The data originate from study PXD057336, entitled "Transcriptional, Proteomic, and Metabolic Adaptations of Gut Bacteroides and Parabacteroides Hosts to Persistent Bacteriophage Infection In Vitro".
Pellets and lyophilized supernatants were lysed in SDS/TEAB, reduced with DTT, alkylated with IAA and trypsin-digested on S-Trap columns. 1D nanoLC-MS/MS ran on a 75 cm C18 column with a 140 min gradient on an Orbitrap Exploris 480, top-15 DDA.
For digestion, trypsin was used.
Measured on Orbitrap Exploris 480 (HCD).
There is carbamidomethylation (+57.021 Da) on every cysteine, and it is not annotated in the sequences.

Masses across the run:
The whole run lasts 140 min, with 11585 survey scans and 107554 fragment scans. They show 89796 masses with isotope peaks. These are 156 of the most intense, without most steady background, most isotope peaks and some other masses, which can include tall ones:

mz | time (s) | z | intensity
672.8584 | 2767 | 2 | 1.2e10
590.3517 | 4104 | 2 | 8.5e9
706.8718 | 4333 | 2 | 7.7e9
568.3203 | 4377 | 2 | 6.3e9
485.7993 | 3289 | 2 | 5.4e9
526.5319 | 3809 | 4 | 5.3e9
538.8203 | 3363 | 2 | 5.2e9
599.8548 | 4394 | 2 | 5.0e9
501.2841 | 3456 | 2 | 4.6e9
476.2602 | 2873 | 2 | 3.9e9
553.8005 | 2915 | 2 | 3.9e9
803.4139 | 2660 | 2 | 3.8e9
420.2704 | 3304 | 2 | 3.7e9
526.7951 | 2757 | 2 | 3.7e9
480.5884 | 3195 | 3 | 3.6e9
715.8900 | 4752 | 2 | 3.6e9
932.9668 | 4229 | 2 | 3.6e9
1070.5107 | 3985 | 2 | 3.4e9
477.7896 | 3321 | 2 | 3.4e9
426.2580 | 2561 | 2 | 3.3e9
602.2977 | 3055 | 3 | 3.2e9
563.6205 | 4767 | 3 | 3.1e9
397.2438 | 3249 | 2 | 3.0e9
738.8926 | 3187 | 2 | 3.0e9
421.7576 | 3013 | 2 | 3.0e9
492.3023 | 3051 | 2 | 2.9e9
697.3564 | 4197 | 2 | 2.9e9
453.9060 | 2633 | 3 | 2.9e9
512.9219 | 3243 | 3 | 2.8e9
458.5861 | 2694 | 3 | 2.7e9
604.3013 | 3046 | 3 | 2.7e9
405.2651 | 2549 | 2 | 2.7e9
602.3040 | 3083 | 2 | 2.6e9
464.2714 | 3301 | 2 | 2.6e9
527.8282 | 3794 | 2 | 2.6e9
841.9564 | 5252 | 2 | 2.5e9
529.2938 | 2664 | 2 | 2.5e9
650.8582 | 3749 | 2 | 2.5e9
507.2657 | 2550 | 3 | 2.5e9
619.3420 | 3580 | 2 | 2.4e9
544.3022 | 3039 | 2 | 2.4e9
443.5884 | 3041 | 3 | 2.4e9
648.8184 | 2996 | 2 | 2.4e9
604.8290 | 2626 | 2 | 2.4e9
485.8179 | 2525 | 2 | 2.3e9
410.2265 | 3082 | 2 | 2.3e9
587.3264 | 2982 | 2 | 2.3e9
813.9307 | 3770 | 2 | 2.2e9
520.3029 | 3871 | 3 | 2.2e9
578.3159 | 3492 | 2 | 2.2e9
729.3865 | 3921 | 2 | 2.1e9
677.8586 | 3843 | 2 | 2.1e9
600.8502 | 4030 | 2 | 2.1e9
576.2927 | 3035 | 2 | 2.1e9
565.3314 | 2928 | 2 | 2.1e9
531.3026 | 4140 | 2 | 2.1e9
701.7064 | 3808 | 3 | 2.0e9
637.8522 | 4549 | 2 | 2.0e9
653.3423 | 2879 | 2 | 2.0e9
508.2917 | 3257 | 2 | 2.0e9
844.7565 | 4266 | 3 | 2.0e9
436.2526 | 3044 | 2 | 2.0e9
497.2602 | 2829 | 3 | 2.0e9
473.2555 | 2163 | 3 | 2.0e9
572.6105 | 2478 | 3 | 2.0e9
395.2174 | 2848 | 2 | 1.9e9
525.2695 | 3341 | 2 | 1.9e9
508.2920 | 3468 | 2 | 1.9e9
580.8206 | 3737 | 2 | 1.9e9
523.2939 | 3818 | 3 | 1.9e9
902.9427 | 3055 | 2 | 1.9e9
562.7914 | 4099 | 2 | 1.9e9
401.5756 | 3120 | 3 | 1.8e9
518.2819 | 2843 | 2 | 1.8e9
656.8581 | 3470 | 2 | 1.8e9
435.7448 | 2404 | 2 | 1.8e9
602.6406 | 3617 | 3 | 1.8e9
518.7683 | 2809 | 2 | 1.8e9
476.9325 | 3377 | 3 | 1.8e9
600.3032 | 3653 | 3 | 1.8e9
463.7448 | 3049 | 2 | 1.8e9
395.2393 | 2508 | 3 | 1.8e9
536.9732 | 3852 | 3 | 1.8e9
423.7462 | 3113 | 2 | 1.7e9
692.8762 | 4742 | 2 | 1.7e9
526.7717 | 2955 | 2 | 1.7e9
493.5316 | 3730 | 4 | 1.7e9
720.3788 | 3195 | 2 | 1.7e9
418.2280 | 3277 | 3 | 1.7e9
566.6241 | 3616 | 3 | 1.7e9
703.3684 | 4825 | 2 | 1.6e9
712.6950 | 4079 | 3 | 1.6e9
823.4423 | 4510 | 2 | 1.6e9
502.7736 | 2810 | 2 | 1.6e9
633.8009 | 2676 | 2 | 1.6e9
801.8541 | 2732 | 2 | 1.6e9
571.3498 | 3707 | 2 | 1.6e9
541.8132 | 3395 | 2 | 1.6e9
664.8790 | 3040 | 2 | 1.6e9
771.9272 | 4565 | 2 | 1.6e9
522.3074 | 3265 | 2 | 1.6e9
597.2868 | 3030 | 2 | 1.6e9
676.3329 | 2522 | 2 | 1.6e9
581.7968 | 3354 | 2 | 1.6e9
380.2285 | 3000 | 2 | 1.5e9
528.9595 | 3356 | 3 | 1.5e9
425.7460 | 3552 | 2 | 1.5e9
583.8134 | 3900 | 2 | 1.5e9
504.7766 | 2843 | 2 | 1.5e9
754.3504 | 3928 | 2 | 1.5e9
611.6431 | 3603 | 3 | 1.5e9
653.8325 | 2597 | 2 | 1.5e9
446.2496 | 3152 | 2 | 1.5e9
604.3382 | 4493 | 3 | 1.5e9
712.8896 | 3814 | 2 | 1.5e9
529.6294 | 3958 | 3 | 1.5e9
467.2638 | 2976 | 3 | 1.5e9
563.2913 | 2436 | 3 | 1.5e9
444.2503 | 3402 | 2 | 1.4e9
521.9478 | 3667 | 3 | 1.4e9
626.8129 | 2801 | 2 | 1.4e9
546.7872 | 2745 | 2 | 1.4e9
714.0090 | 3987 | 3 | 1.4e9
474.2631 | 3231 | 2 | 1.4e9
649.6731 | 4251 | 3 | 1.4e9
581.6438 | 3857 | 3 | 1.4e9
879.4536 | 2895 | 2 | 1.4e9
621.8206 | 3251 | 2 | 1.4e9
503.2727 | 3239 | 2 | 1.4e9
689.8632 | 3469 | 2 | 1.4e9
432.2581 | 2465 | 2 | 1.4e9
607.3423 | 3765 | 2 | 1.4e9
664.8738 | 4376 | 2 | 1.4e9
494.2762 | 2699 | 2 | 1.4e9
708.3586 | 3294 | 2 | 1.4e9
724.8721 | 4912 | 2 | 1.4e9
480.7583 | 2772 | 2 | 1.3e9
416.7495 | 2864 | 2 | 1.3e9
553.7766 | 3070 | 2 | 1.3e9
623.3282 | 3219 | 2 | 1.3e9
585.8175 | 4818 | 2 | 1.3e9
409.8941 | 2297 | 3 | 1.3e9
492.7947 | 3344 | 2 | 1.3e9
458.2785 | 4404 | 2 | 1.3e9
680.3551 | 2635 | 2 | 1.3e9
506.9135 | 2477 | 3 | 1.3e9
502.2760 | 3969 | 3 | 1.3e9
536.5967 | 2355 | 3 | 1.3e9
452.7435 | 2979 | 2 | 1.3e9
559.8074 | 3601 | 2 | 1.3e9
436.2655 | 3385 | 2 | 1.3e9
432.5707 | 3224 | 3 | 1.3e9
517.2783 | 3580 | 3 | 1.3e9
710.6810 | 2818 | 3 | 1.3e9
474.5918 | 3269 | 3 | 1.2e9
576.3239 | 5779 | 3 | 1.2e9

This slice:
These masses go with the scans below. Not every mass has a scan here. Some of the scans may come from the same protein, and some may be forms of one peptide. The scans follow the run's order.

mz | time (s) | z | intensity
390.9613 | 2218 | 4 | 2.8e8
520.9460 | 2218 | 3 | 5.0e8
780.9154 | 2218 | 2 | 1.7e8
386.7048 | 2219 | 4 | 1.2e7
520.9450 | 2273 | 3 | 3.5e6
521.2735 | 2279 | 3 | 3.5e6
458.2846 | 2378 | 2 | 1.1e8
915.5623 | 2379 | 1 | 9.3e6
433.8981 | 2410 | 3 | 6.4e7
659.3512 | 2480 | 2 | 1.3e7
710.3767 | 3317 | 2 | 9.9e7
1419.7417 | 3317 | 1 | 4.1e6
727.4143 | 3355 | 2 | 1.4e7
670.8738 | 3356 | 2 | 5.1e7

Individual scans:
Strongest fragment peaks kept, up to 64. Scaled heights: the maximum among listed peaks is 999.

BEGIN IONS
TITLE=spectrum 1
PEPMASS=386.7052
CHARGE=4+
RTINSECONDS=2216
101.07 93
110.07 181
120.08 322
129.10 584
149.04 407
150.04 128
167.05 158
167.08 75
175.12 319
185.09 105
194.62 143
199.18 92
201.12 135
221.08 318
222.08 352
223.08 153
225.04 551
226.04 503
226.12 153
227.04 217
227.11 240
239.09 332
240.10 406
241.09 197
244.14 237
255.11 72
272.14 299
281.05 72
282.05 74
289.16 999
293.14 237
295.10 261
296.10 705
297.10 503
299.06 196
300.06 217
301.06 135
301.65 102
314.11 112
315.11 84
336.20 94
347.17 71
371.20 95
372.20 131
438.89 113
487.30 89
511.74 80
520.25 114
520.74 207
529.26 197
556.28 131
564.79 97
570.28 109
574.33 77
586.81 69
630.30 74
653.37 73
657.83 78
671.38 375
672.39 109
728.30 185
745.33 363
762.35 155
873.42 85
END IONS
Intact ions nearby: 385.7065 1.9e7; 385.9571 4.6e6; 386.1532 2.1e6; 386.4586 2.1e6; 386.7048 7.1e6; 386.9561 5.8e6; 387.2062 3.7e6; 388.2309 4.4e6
Candidate: SRQQ[Ammonia-loss]FDKPSVVNR
Certainty: 70%
Next best: SRQ[Ammonia-loss]QFDKPSVVNR (5%); none of these (25%)
The doubt is over which residue is modified.
Source protein: Small ribosomal subunit protein bS21 (rpsU, A0A3E4L322, Bacteroides intestinalis), if the peptide is right
Identified fragments for the leading candidate:
Imm-Q: 101.07
Imm-F: 120.08
y1: 175.12
y3^2: 194.62
b2-NH3: 227.11
b2: 244.14
y2-NH3: 272.14
y2: 289.16
y6^2: 336.20
y3-NH3: 371.20
b3: 372.20
y4: 487.30
b9-H2O^2: 520.25
b9-NH3^2: 520.74
b9^2: 529.26
b10-NH3^2: 570.28
y5: 574.33
y10^2: 586.81
b5: 630.30
y6-H2O: 653.37
y6: 671.38
b6-NH3: 728.30
b6: 745.33
b7: 873.42

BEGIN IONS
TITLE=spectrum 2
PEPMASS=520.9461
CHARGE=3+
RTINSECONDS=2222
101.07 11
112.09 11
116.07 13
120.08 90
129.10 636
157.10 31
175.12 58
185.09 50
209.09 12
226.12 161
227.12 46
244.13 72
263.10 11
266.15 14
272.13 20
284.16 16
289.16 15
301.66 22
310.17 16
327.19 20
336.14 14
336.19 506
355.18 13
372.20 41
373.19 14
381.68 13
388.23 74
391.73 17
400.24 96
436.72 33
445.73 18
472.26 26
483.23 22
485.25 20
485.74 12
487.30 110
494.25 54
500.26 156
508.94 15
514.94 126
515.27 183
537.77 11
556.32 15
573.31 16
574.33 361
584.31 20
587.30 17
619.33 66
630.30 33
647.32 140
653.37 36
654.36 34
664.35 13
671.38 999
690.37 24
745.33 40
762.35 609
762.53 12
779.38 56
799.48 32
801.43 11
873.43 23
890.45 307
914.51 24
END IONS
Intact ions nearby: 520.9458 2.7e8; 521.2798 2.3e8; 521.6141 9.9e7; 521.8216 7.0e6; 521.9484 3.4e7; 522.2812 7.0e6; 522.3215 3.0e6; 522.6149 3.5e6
Candidate: SRQQFDKPSVVNR
Certainty: 99%
Source protein: Small ribosomal subunit protein bS21 (rpsU, A0A3E4L322, Bacteroides intestinalis)
Identified fragments:
Imm-Q: 101.07
Imm-R-NH3: 112.09
Imm-F: 120.08
internal-PS-CO: 157.10
y1: 175.12
internal-PS: 185.09
b2-NH3: 227.12
internal-DK: 244.13
internal-FD: 263.10
internal-PSV-H2O: 266.15
y2-NH3: 272.13
internal-PSV: 284.16
y2: 289.16
y6-H2O^2: 327.19
y6^2: 336.19
b3-NH3: 355.18
b3: 372.20
b6^2: 381.68
y3: 388.23
y7-NH3^2: 391.73
y7^2: 400.24
b7-H2O^2: 436.72
b7^2: 445.73
a4: 472.26
b4-NH3: 483.23
b8-H2O^2: 485.25
b8-NH3^2: 485.74
y4: 487.30
b8^2: 494.25
b4: 500.26
parent-H2O^3: 514.94
parent-NH3^3: 515.27
b9^2: 537.77
y5-H2O: 556.32
y5: 574.33
b10^2: 587.30
a5: 619.33
b5-NH3: 630.30
b5: 647.32
y6-H2O: 653.37
y6-NH3: 654.36
y6: 671.38
b6-NH3: 745.33
b6: 762.35
y7: 799.48
b7-NH3: 873.43
b7: 890.45
y8: 914.51

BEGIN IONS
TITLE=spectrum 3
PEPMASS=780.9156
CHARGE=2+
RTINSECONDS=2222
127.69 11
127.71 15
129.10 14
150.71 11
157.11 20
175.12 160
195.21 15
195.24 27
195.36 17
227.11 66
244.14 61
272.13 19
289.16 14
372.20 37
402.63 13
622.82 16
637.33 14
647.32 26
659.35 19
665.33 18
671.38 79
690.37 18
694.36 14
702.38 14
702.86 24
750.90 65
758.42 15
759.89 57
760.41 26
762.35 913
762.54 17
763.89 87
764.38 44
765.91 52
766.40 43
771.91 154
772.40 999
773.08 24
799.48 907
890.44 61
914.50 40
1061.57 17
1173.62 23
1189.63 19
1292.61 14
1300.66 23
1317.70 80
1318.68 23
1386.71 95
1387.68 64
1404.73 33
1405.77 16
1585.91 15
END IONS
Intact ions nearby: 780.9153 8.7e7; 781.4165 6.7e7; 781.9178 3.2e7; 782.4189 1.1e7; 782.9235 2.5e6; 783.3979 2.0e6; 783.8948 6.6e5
Same neutral mass as scan 2, at another charge and at about the same time. Shared peaks include that scan's b5, b6, b7, y1, y2, y6, y7 and y8.
Candidate: SRQQFDKPSVVNR
Certainty: 99%
Source protein: Small ribosomal subunit protein bS21 (rpsU, A0A3E4L322, Bacteroides intestinalis)
Identified fragments:
y1-H2O: 157.11
y1: 175.12
b2-NH3: 227.11
b2: 244.14
y2-NH3: 272.13
y2: 289.16
b3: 372.20
b5: 647.32
y11^2: 659.35
y6: 671.38
b6: 762.35
parent-H2O^2: 771.91
parent-NH3^2: 772.40
y7: 799.48
b7: 890.44
y8: 914.50
y9: 1061.57
y10: 1189.63
y11-NH3: 1300.66
b12: 1386.71

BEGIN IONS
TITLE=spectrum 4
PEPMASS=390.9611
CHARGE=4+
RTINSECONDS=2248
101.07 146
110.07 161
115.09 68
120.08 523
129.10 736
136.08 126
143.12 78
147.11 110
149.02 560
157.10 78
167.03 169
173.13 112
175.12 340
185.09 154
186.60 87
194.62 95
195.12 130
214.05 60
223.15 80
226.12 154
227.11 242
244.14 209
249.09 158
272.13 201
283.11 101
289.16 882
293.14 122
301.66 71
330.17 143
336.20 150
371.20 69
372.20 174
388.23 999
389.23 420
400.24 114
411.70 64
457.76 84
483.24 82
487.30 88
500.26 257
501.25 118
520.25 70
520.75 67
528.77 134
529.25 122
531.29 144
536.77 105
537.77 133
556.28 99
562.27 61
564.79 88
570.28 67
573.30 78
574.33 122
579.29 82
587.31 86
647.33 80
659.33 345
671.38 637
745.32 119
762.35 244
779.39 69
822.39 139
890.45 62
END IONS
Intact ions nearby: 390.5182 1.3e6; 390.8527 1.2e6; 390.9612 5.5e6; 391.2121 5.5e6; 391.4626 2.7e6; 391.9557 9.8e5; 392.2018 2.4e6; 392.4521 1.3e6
Same neutral mass as scan 2, in a different charge state and at about the same time. Recurring here: scan 2's y1, y2, y3, y4, y5, y6, y6^2 and y7^2.
Candidate: SRQQFDKPSVVNR
Certainty: 99%
Source protein: Small ribosomal subunit protein bS21 (rpsU, A0A3E4L322, Bacteroides intestinalis)
Identified fragments:
Imm-Q: 101.07
Imm-F: 120.08
internal-PS-CO: 157.10
y1: 175.12
internal-PS: 185.09
b3^2: 186.60
y3^2: 194.62
b2-NH3: 227.11
b2: 244.14
y2-NH3: 272.13
y2: 289.16
y6^2: 336.20
y3-NH3: 371.20
b3: 372.20
y3: 388.23
y7^2: 400.24
y8^2: 457.76
b4-NH3: 483.24
y4: 487.30
b4: 500.26
b9-H2O^2: 528.77
b9-NH3^2: 529.25
y9^2: 531.29
b9^2: 537.77
y5: 574.33
b10^2: 587.31
b5: 647.33
y6: 671.38
b6-NH3: 745.32
b6: 762.35
b7: 890.45

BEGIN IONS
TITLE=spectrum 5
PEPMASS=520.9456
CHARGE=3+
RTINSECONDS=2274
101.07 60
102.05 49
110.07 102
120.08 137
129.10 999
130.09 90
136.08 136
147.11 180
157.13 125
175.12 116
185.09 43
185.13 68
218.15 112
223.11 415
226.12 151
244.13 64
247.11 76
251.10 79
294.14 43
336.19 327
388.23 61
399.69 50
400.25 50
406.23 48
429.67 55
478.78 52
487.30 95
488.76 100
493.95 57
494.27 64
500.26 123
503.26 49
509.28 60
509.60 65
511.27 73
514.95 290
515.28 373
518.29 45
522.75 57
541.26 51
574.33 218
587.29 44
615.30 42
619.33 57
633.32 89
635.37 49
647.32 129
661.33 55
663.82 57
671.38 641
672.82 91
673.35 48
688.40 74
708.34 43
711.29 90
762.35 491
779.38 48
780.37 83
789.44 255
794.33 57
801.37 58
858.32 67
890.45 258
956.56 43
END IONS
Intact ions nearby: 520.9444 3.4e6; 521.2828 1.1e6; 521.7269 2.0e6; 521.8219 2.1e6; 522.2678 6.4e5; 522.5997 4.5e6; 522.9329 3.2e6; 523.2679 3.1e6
The same neutral mass as scan 4, at another charge and at about the same time. Shared peaks include scan 4's b6, b7, y1, y3, y4, y5, y6 and y6^2.
Candidate: SRQQFDKPSVVNR
Certainty: 99%
Source protein: Small ribosomal subunit protein bS21 (rpsU, A0A3E4L322, Bacteroides intestinalis)
Identified fragments:
Imm-Q: 101.07
Imm-F: 120.08
y1: 175.12
y6^2: 336.19
y3: 388.23
y4: 487.30
b4: 500.26
y5: 574.33
a5: 619.33
b5: 647.32
y6: 671.38
b6: 762.35
b7: 890.45

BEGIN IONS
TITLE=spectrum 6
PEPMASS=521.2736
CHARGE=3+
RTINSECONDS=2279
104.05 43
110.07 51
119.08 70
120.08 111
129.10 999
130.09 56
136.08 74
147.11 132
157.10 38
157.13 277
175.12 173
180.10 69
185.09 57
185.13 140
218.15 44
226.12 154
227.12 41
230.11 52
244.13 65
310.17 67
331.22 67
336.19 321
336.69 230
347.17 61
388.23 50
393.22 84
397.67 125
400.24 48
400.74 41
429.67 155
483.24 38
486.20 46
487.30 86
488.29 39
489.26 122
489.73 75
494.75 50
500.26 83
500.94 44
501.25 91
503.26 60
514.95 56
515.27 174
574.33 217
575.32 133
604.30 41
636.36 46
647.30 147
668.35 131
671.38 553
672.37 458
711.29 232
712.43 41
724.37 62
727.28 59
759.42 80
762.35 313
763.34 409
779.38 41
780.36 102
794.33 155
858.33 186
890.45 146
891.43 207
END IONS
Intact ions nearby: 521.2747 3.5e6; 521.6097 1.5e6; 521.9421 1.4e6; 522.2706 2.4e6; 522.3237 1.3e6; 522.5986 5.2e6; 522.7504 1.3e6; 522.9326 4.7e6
Candidate: SRQQ[Deamidated]FDKPSVVNR
Certainty: 30%
Next best: SRQ[Deamidated]QFDKPSVVNR (30%); SRQQFDKPSVVN[Deamidated]R (25%); none of these (15%)
The doubt is over which residue is modified.
Source protein: Small ribosomal subunit protein bS21 (rpsU, A0A3E4L322, Bacteroides intestinalis)
Identified fragments for the leading candidate:
Imm-F: 120.08
y1: 175.12
b2-NH3: 227.12
y6^2: 336.19
y3: 388.23
y7^2: 400.24
y4: 487.30
b8^2: 494.75
b4: 501.25
parent-H2O^3: 515.27
y5: 574.33
y6: 671.38
b6: 763.34
b7: 891.43

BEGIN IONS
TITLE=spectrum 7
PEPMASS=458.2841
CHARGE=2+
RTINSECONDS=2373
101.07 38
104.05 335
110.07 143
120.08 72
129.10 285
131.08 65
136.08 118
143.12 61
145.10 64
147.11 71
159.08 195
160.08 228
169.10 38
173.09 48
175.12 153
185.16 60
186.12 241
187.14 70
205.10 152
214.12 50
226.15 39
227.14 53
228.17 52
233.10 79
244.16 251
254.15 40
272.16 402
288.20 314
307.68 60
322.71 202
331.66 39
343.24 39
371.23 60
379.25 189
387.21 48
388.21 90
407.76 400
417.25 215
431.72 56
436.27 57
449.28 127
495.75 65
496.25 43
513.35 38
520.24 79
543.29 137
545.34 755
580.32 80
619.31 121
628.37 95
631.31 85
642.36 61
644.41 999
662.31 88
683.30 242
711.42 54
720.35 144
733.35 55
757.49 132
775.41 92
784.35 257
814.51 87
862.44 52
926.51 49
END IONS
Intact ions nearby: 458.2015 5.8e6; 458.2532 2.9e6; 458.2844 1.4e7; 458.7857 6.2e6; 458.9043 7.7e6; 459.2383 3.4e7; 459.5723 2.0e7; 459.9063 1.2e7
Candidate: TGIVKELR
Certainty: 99%
Source protein: Small ribosomal subunit protein bS21 (rpsU, A0A3E4L322, Bacteroides intestinalis)
Identified fragments:
a2: 131.08
b2: 159.08
y1: 175.12
internal-VK: 228.17
a3: 244.16
b3-H2O: 254.15
b3: 272.16
y2: 288.20
y5^2: 322.71
a4: 343.24
b4: 371.23
y6^2: 379.25
y7^2: 407.76
y3: 417.25
parent-H2O^2: 449.28
y4: 545.34
b6: 628.37
y5: 644.41
y6: 757.49
y7: 814.51

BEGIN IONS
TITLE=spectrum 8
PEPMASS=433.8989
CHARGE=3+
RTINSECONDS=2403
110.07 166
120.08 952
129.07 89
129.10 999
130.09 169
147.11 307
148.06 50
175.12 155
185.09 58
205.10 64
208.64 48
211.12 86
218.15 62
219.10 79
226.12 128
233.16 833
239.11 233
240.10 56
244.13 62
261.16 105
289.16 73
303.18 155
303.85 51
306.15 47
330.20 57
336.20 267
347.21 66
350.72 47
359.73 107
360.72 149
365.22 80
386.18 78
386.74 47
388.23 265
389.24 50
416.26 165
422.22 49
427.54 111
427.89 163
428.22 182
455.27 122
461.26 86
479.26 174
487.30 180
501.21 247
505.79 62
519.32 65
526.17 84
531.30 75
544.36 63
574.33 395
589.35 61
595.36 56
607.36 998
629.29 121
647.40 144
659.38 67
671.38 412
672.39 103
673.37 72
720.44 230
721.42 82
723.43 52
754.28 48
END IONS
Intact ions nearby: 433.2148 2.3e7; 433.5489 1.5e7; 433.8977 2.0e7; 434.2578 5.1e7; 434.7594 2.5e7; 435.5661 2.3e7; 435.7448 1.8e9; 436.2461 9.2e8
Compared with scan 5, this peptide measures about 261.14 Da lighter. Shared peaks include scan 5's y1, y3, y4, y5, y6 and y6^2. Moved by the same mass: that scan's b6 to 501.21 (b4 here).
Candidate: QQFD[Dehydrated]KPSVVNR
Certainty: 80%
Next best: none of these (20%)
Source protein: Small ribosomal subunit protein bS21 (rpsU, A0A3E4L322, Bacteroides intestinalis), if the peptide is right
Identified fragments:
Imm-F: 120.08
y1: 175.12
b2-H2O: 239.11
b2-NH3: 240.10
y2: 289.16
b5-H2O^2: 306.15
y6^2: 336.20
b3-H2O: 386.18
y3: 388.23
parent-H2O^3: 427.89
parent-NH3^3: 428.22
y4: 487.30
b4: 501.21
y5: 574.33
y6: 671.38

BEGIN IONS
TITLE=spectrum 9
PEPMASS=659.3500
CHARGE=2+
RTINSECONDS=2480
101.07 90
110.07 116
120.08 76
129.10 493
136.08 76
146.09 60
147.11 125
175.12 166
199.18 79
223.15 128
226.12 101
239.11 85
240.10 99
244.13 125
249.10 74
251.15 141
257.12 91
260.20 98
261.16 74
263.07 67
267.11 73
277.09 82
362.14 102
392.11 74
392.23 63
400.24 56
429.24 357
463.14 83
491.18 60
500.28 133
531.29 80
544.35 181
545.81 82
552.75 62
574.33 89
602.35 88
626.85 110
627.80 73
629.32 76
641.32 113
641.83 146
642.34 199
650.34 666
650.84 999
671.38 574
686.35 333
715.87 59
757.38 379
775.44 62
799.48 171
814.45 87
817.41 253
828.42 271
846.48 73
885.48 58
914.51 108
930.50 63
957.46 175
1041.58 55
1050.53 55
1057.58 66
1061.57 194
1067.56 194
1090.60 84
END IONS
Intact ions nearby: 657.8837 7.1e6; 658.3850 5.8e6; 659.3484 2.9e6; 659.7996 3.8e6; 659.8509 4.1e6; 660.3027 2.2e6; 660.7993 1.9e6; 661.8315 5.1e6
Against scan 5, the neutral mass is about 243.13 Da lighter. Recurring here: scan 5's y1, y5 and y6. Shifted by that mass: scan 5's b4 to 257.12 (b2 here).
Candidate: QQFDKPSVVNR
Certainty: 99%
Source protein: Small ribosomal subunit protein bS21 (rpsU, A0A3E4L322, Bacteroides intestinalis)
Identified fragments:
a1: 101.07
Imm-F: 120.08
y1: 175.12
b2-H2O: 239.11
b2-NH3: 240.10
b2: 257.12
y7^2: 400.24
y9^2: 531.29
y5: 574.33
parent-H2O^2: 650.34
parent-NH3^2: 650.84
y6: 671.38
y7: 799.48
y8: 914.51
y9: 1061.57
Probably co-isolated: VDM[Oxidation]EAAGEAPANK (2+), giving y1 147.11, y2 261.16, b3 362.14, y4 429.24, b4 491.18, y5 500.28, y7 686.35, y8 757.38, y9 828.42, y10 957.46

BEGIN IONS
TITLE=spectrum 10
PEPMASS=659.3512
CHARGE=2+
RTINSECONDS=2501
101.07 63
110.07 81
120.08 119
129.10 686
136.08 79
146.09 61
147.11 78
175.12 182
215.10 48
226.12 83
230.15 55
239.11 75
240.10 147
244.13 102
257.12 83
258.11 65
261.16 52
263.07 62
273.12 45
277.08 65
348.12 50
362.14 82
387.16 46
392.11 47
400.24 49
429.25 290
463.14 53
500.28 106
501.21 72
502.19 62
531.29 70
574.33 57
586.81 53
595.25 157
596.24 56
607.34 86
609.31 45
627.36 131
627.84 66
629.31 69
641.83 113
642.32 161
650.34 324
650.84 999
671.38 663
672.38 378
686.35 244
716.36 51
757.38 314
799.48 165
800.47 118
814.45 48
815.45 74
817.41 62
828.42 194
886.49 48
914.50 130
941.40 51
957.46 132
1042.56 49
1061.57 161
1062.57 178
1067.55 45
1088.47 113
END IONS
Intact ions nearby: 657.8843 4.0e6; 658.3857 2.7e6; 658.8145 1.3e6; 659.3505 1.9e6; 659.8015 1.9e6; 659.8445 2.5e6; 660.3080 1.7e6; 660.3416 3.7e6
Same precursor as scan 9 and at about the same time. Recurring here: scan 9's y1, y5, y6, y7, y7^2, y8, y9 and y9^2.
Candidate: QQFDKPSVVNR
Certainty: 99%
Source protein: Small ribosomal subunit protein bS21 (rpsU, A0A3E4L322, Bacteroides intestinalis)
Identified fragments:
a1: 101.07
Imm-F: 120.08
y1: 175.12
b2-H2O: 239.11
b2-NH3: 240.10
internal-DK: 244.13
b2: 257.12
b3-NH3: 387.16
y7^2: 400.24
b4-H2O: 501.21
b4-NH3: 502.19
y9^2: 531.29
y5: 574.33
y10-NH3^2: 586.81
parent-H2O^2: 650.34
parent-NH3^2: 650.84
y6: 671.38
y7: 799.48
y8: 914.50
y9: 1061.57
y9 isotope: 1062.57
Probably co-isolated: VDM[Oxidation]EAAGEAPANK (2+), giving y1 147.11, b2 215.10, y2 261.16, b3 362.14, y4 429.25, y5 500.28, y7 686.35, y8 757.38, y9 828.42, y10 957.46

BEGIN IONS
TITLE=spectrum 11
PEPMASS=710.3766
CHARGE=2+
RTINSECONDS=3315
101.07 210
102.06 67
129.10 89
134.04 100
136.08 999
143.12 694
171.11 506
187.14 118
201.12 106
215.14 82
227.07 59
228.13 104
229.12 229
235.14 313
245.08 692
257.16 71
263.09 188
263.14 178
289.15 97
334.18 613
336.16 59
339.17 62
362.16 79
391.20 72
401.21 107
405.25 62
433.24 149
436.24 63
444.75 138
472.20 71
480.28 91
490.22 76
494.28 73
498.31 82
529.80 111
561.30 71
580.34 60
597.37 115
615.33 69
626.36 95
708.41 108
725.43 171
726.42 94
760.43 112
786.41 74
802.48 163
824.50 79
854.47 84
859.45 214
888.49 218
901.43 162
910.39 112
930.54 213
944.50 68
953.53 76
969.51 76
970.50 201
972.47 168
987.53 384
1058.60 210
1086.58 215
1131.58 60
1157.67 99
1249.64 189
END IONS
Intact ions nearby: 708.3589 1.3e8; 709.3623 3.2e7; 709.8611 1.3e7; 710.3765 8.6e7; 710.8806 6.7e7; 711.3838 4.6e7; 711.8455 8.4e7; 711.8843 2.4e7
Candidate: AVYVQKLQQVED
Certainty: 99%
Source protein: Small ribosomal subunit protein bS21 (rpsU, A0A3E4L322, Bacteroides intestinalis)
Identified fragments:
Imm-Q: 101.07
Imm-E: 102.06
y1: 134.04
Imm-Y: 136.08
a2: 143.12
b2: 171.11
internal-VE-CO: 201.12
internal-VQ: 228.13
internal-VE: 229.12
internal-VY-CO: 235.14
y2-H2O: 245.08
internal-QK: 257.16
y2: 263.09
internal-VY: 263.14
b3: 334.18
y3: 362.16
internal-YVQ: 391.20
a4: 405.25
b4: 433.24
y4-H2O: 472.20
y4: 490.22
internal-QKLQ: 498.31
b9^2: 529.80
b5: 561.30
b7: 802.48
y7: 859.45
b8: 930.54
y8-H2O: 969.51
y8-NH3: 970.50
b9: 1058.60
y9: 1086.58
b10: 1157.67
y10: 1249.64

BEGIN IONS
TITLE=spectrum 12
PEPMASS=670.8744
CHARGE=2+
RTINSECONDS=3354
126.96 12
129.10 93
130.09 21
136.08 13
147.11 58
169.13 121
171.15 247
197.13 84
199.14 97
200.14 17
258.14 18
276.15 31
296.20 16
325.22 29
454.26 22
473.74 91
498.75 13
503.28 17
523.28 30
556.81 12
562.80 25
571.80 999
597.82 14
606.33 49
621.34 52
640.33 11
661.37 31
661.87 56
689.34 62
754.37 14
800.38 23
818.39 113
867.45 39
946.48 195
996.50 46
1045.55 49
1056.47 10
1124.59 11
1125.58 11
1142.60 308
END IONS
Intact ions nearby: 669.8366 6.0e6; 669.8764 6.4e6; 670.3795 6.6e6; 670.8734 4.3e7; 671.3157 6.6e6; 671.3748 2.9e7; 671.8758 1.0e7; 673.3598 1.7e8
Candidate: VVPVKEGENIEK
Certainty: 99%
Source protein: Small ribosomal subunit protein bS21 (rpsU, A0A3E4L322, Bacteroides intestinalis)
Identified fragments:
y1-H2O: 129.10
y1-NH3: 130.09
y1: 147.11
internal-VP-CO: 169.13
a2: 171.15
internal-VP: 197.13
b2: 199.14
y2-H2O: 258.14
y2: 276.15
b3: 296.20
internal-PVK: 325.22
internal-PVKE: 454.26
y8^2: 473.74
y4: 503.28
y9^2: 523.28
y10-H2O^2: 562.80
y10^2: 571.80
b11^2: 597.82
y11^2: 621.34
internal-PVKEGE: 640.33
parent-H2O^2: 661.87
y6: 689.34
y7-H2O: 800.38
y7: 818.39
y8: 946.48
y9: 1045.55
y10-H2O: 1124.59
y10-NH3: 1125.58
y10: 1142.60

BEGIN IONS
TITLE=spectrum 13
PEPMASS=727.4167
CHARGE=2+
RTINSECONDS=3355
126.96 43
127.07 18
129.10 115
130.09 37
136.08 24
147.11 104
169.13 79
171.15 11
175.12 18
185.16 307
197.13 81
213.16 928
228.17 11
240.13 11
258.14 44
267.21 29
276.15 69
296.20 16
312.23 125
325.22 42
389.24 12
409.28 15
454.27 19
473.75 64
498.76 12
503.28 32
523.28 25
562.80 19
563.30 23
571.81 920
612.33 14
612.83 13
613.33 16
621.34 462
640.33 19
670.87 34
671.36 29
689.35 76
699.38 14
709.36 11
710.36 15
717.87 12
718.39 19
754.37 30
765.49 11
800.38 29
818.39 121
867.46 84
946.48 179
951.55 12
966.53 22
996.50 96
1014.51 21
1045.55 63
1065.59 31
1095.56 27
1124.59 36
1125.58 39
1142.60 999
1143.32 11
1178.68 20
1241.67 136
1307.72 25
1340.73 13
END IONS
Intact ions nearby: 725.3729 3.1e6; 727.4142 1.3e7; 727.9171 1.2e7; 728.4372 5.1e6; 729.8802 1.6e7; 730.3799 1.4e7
Against scan 12, the neutral mass is about 113.08 Da heavier. The two peak together, so the shorter may have broken off the longer in the ion source. Recurring here: that scan's y7, y8, y8^2, y9, y9^2, y10, y10^2 and y11^2. Shifted by that mass: that scan's b2 to 312.23 (b3 here), b3 to 409.28 (b4 here).
Candidate: IVVPVKEGENIEK
Certainty: 99%
Source protein: Small ribosomal subunit protein bS21 (rpsU, A0A3E4L322, Bacteroides intestinalis)
Identified fragments:
y1-H2O: 129.10
y1-NH3: 130.09
y1: 147.11
internal-VP-CO: 169.13
a2: 185.16
internal-VP: 197.13
b2: 213.16
internal-VK: 228.17
y2-H2O: 258.14
y2: 276.15
internal-VVP: 296.20
b3: 312.23
internal-PVK: 325.22
y3: 389.24
b4: 409.28
internal-PVKE: 454.27
y8^2: 473.75
y4: 503.28
y9^2: 523.28
y10-H2O^2: 562.80
y10-NH3^2: 563.30
y10^2: 571.81
y11-H2O^2: 612.33
y11-NH3^2: 612.83
y11-NH3^2 isotope: 613.33
y11^2: 621.34
internal-PVKEGE: 640.33
y12^2: 670.87
y6: 689.35
b7: 765.49
y7-H2O: 800.38
y7: 818.39
y8: 946.48
b9: 951.55
y9: 1045.55
b10: 1065.59
y10-H2O: 1124.59
y10-NH3: 1125.58
y10: 1142.60
b11: 1178.68
y11: 1241.67
b12: 1307.72
y12: 1340.73

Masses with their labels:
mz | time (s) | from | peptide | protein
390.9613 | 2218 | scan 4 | SRQQFDKPSVVNR | rpsU
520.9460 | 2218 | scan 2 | SRQQFDKPSVVNR | rpsU
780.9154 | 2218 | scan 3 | SRQQFDKPSVVNR | rpsU
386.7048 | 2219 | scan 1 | SRQQ[Ammonia-loss]FDKPSVVNR (uncertain) | rpsU, if the peptide is right
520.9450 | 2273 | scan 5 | SRQQFDKPSVVNR | rpsU
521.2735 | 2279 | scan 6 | SRQQ[Deamidated]FDKPSVVNR (site uncertain) | rpsU
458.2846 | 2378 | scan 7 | TGIVKELR | rpsU
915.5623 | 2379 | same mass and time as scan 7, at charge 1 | TGIVKELR | rpsU
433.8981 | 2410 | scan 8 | QQFD[Dehydrated]KPSVVNR (uncertain) | rpsU, if the peptide is right
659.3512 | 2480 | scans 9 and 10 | QQFDKPSVVNR | rpsU
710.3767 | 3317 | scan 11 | AVYVQKLQQVED | rpsU
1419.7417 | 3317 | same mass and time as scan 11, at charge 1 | AVYVQKLQQVED | rpsU
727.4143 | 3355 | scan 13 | IVVPVKEGENIEK | rpsU
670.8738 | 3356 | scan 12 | VVPVKEGENIEK | rpsU

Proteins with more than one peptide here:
- Scans 2, 3, 4, 5, 6, 7, 9, 10, 11, 12 and 13: 6 peptides of Small ribosomal subunit protein bS21 (rpsU, A0A3E4L322, Bacteroides intestinalis). These scans cover residues 2-14, 26-46 and 52-63 of its 63 residues. Scans 1 and 8 may belong here too.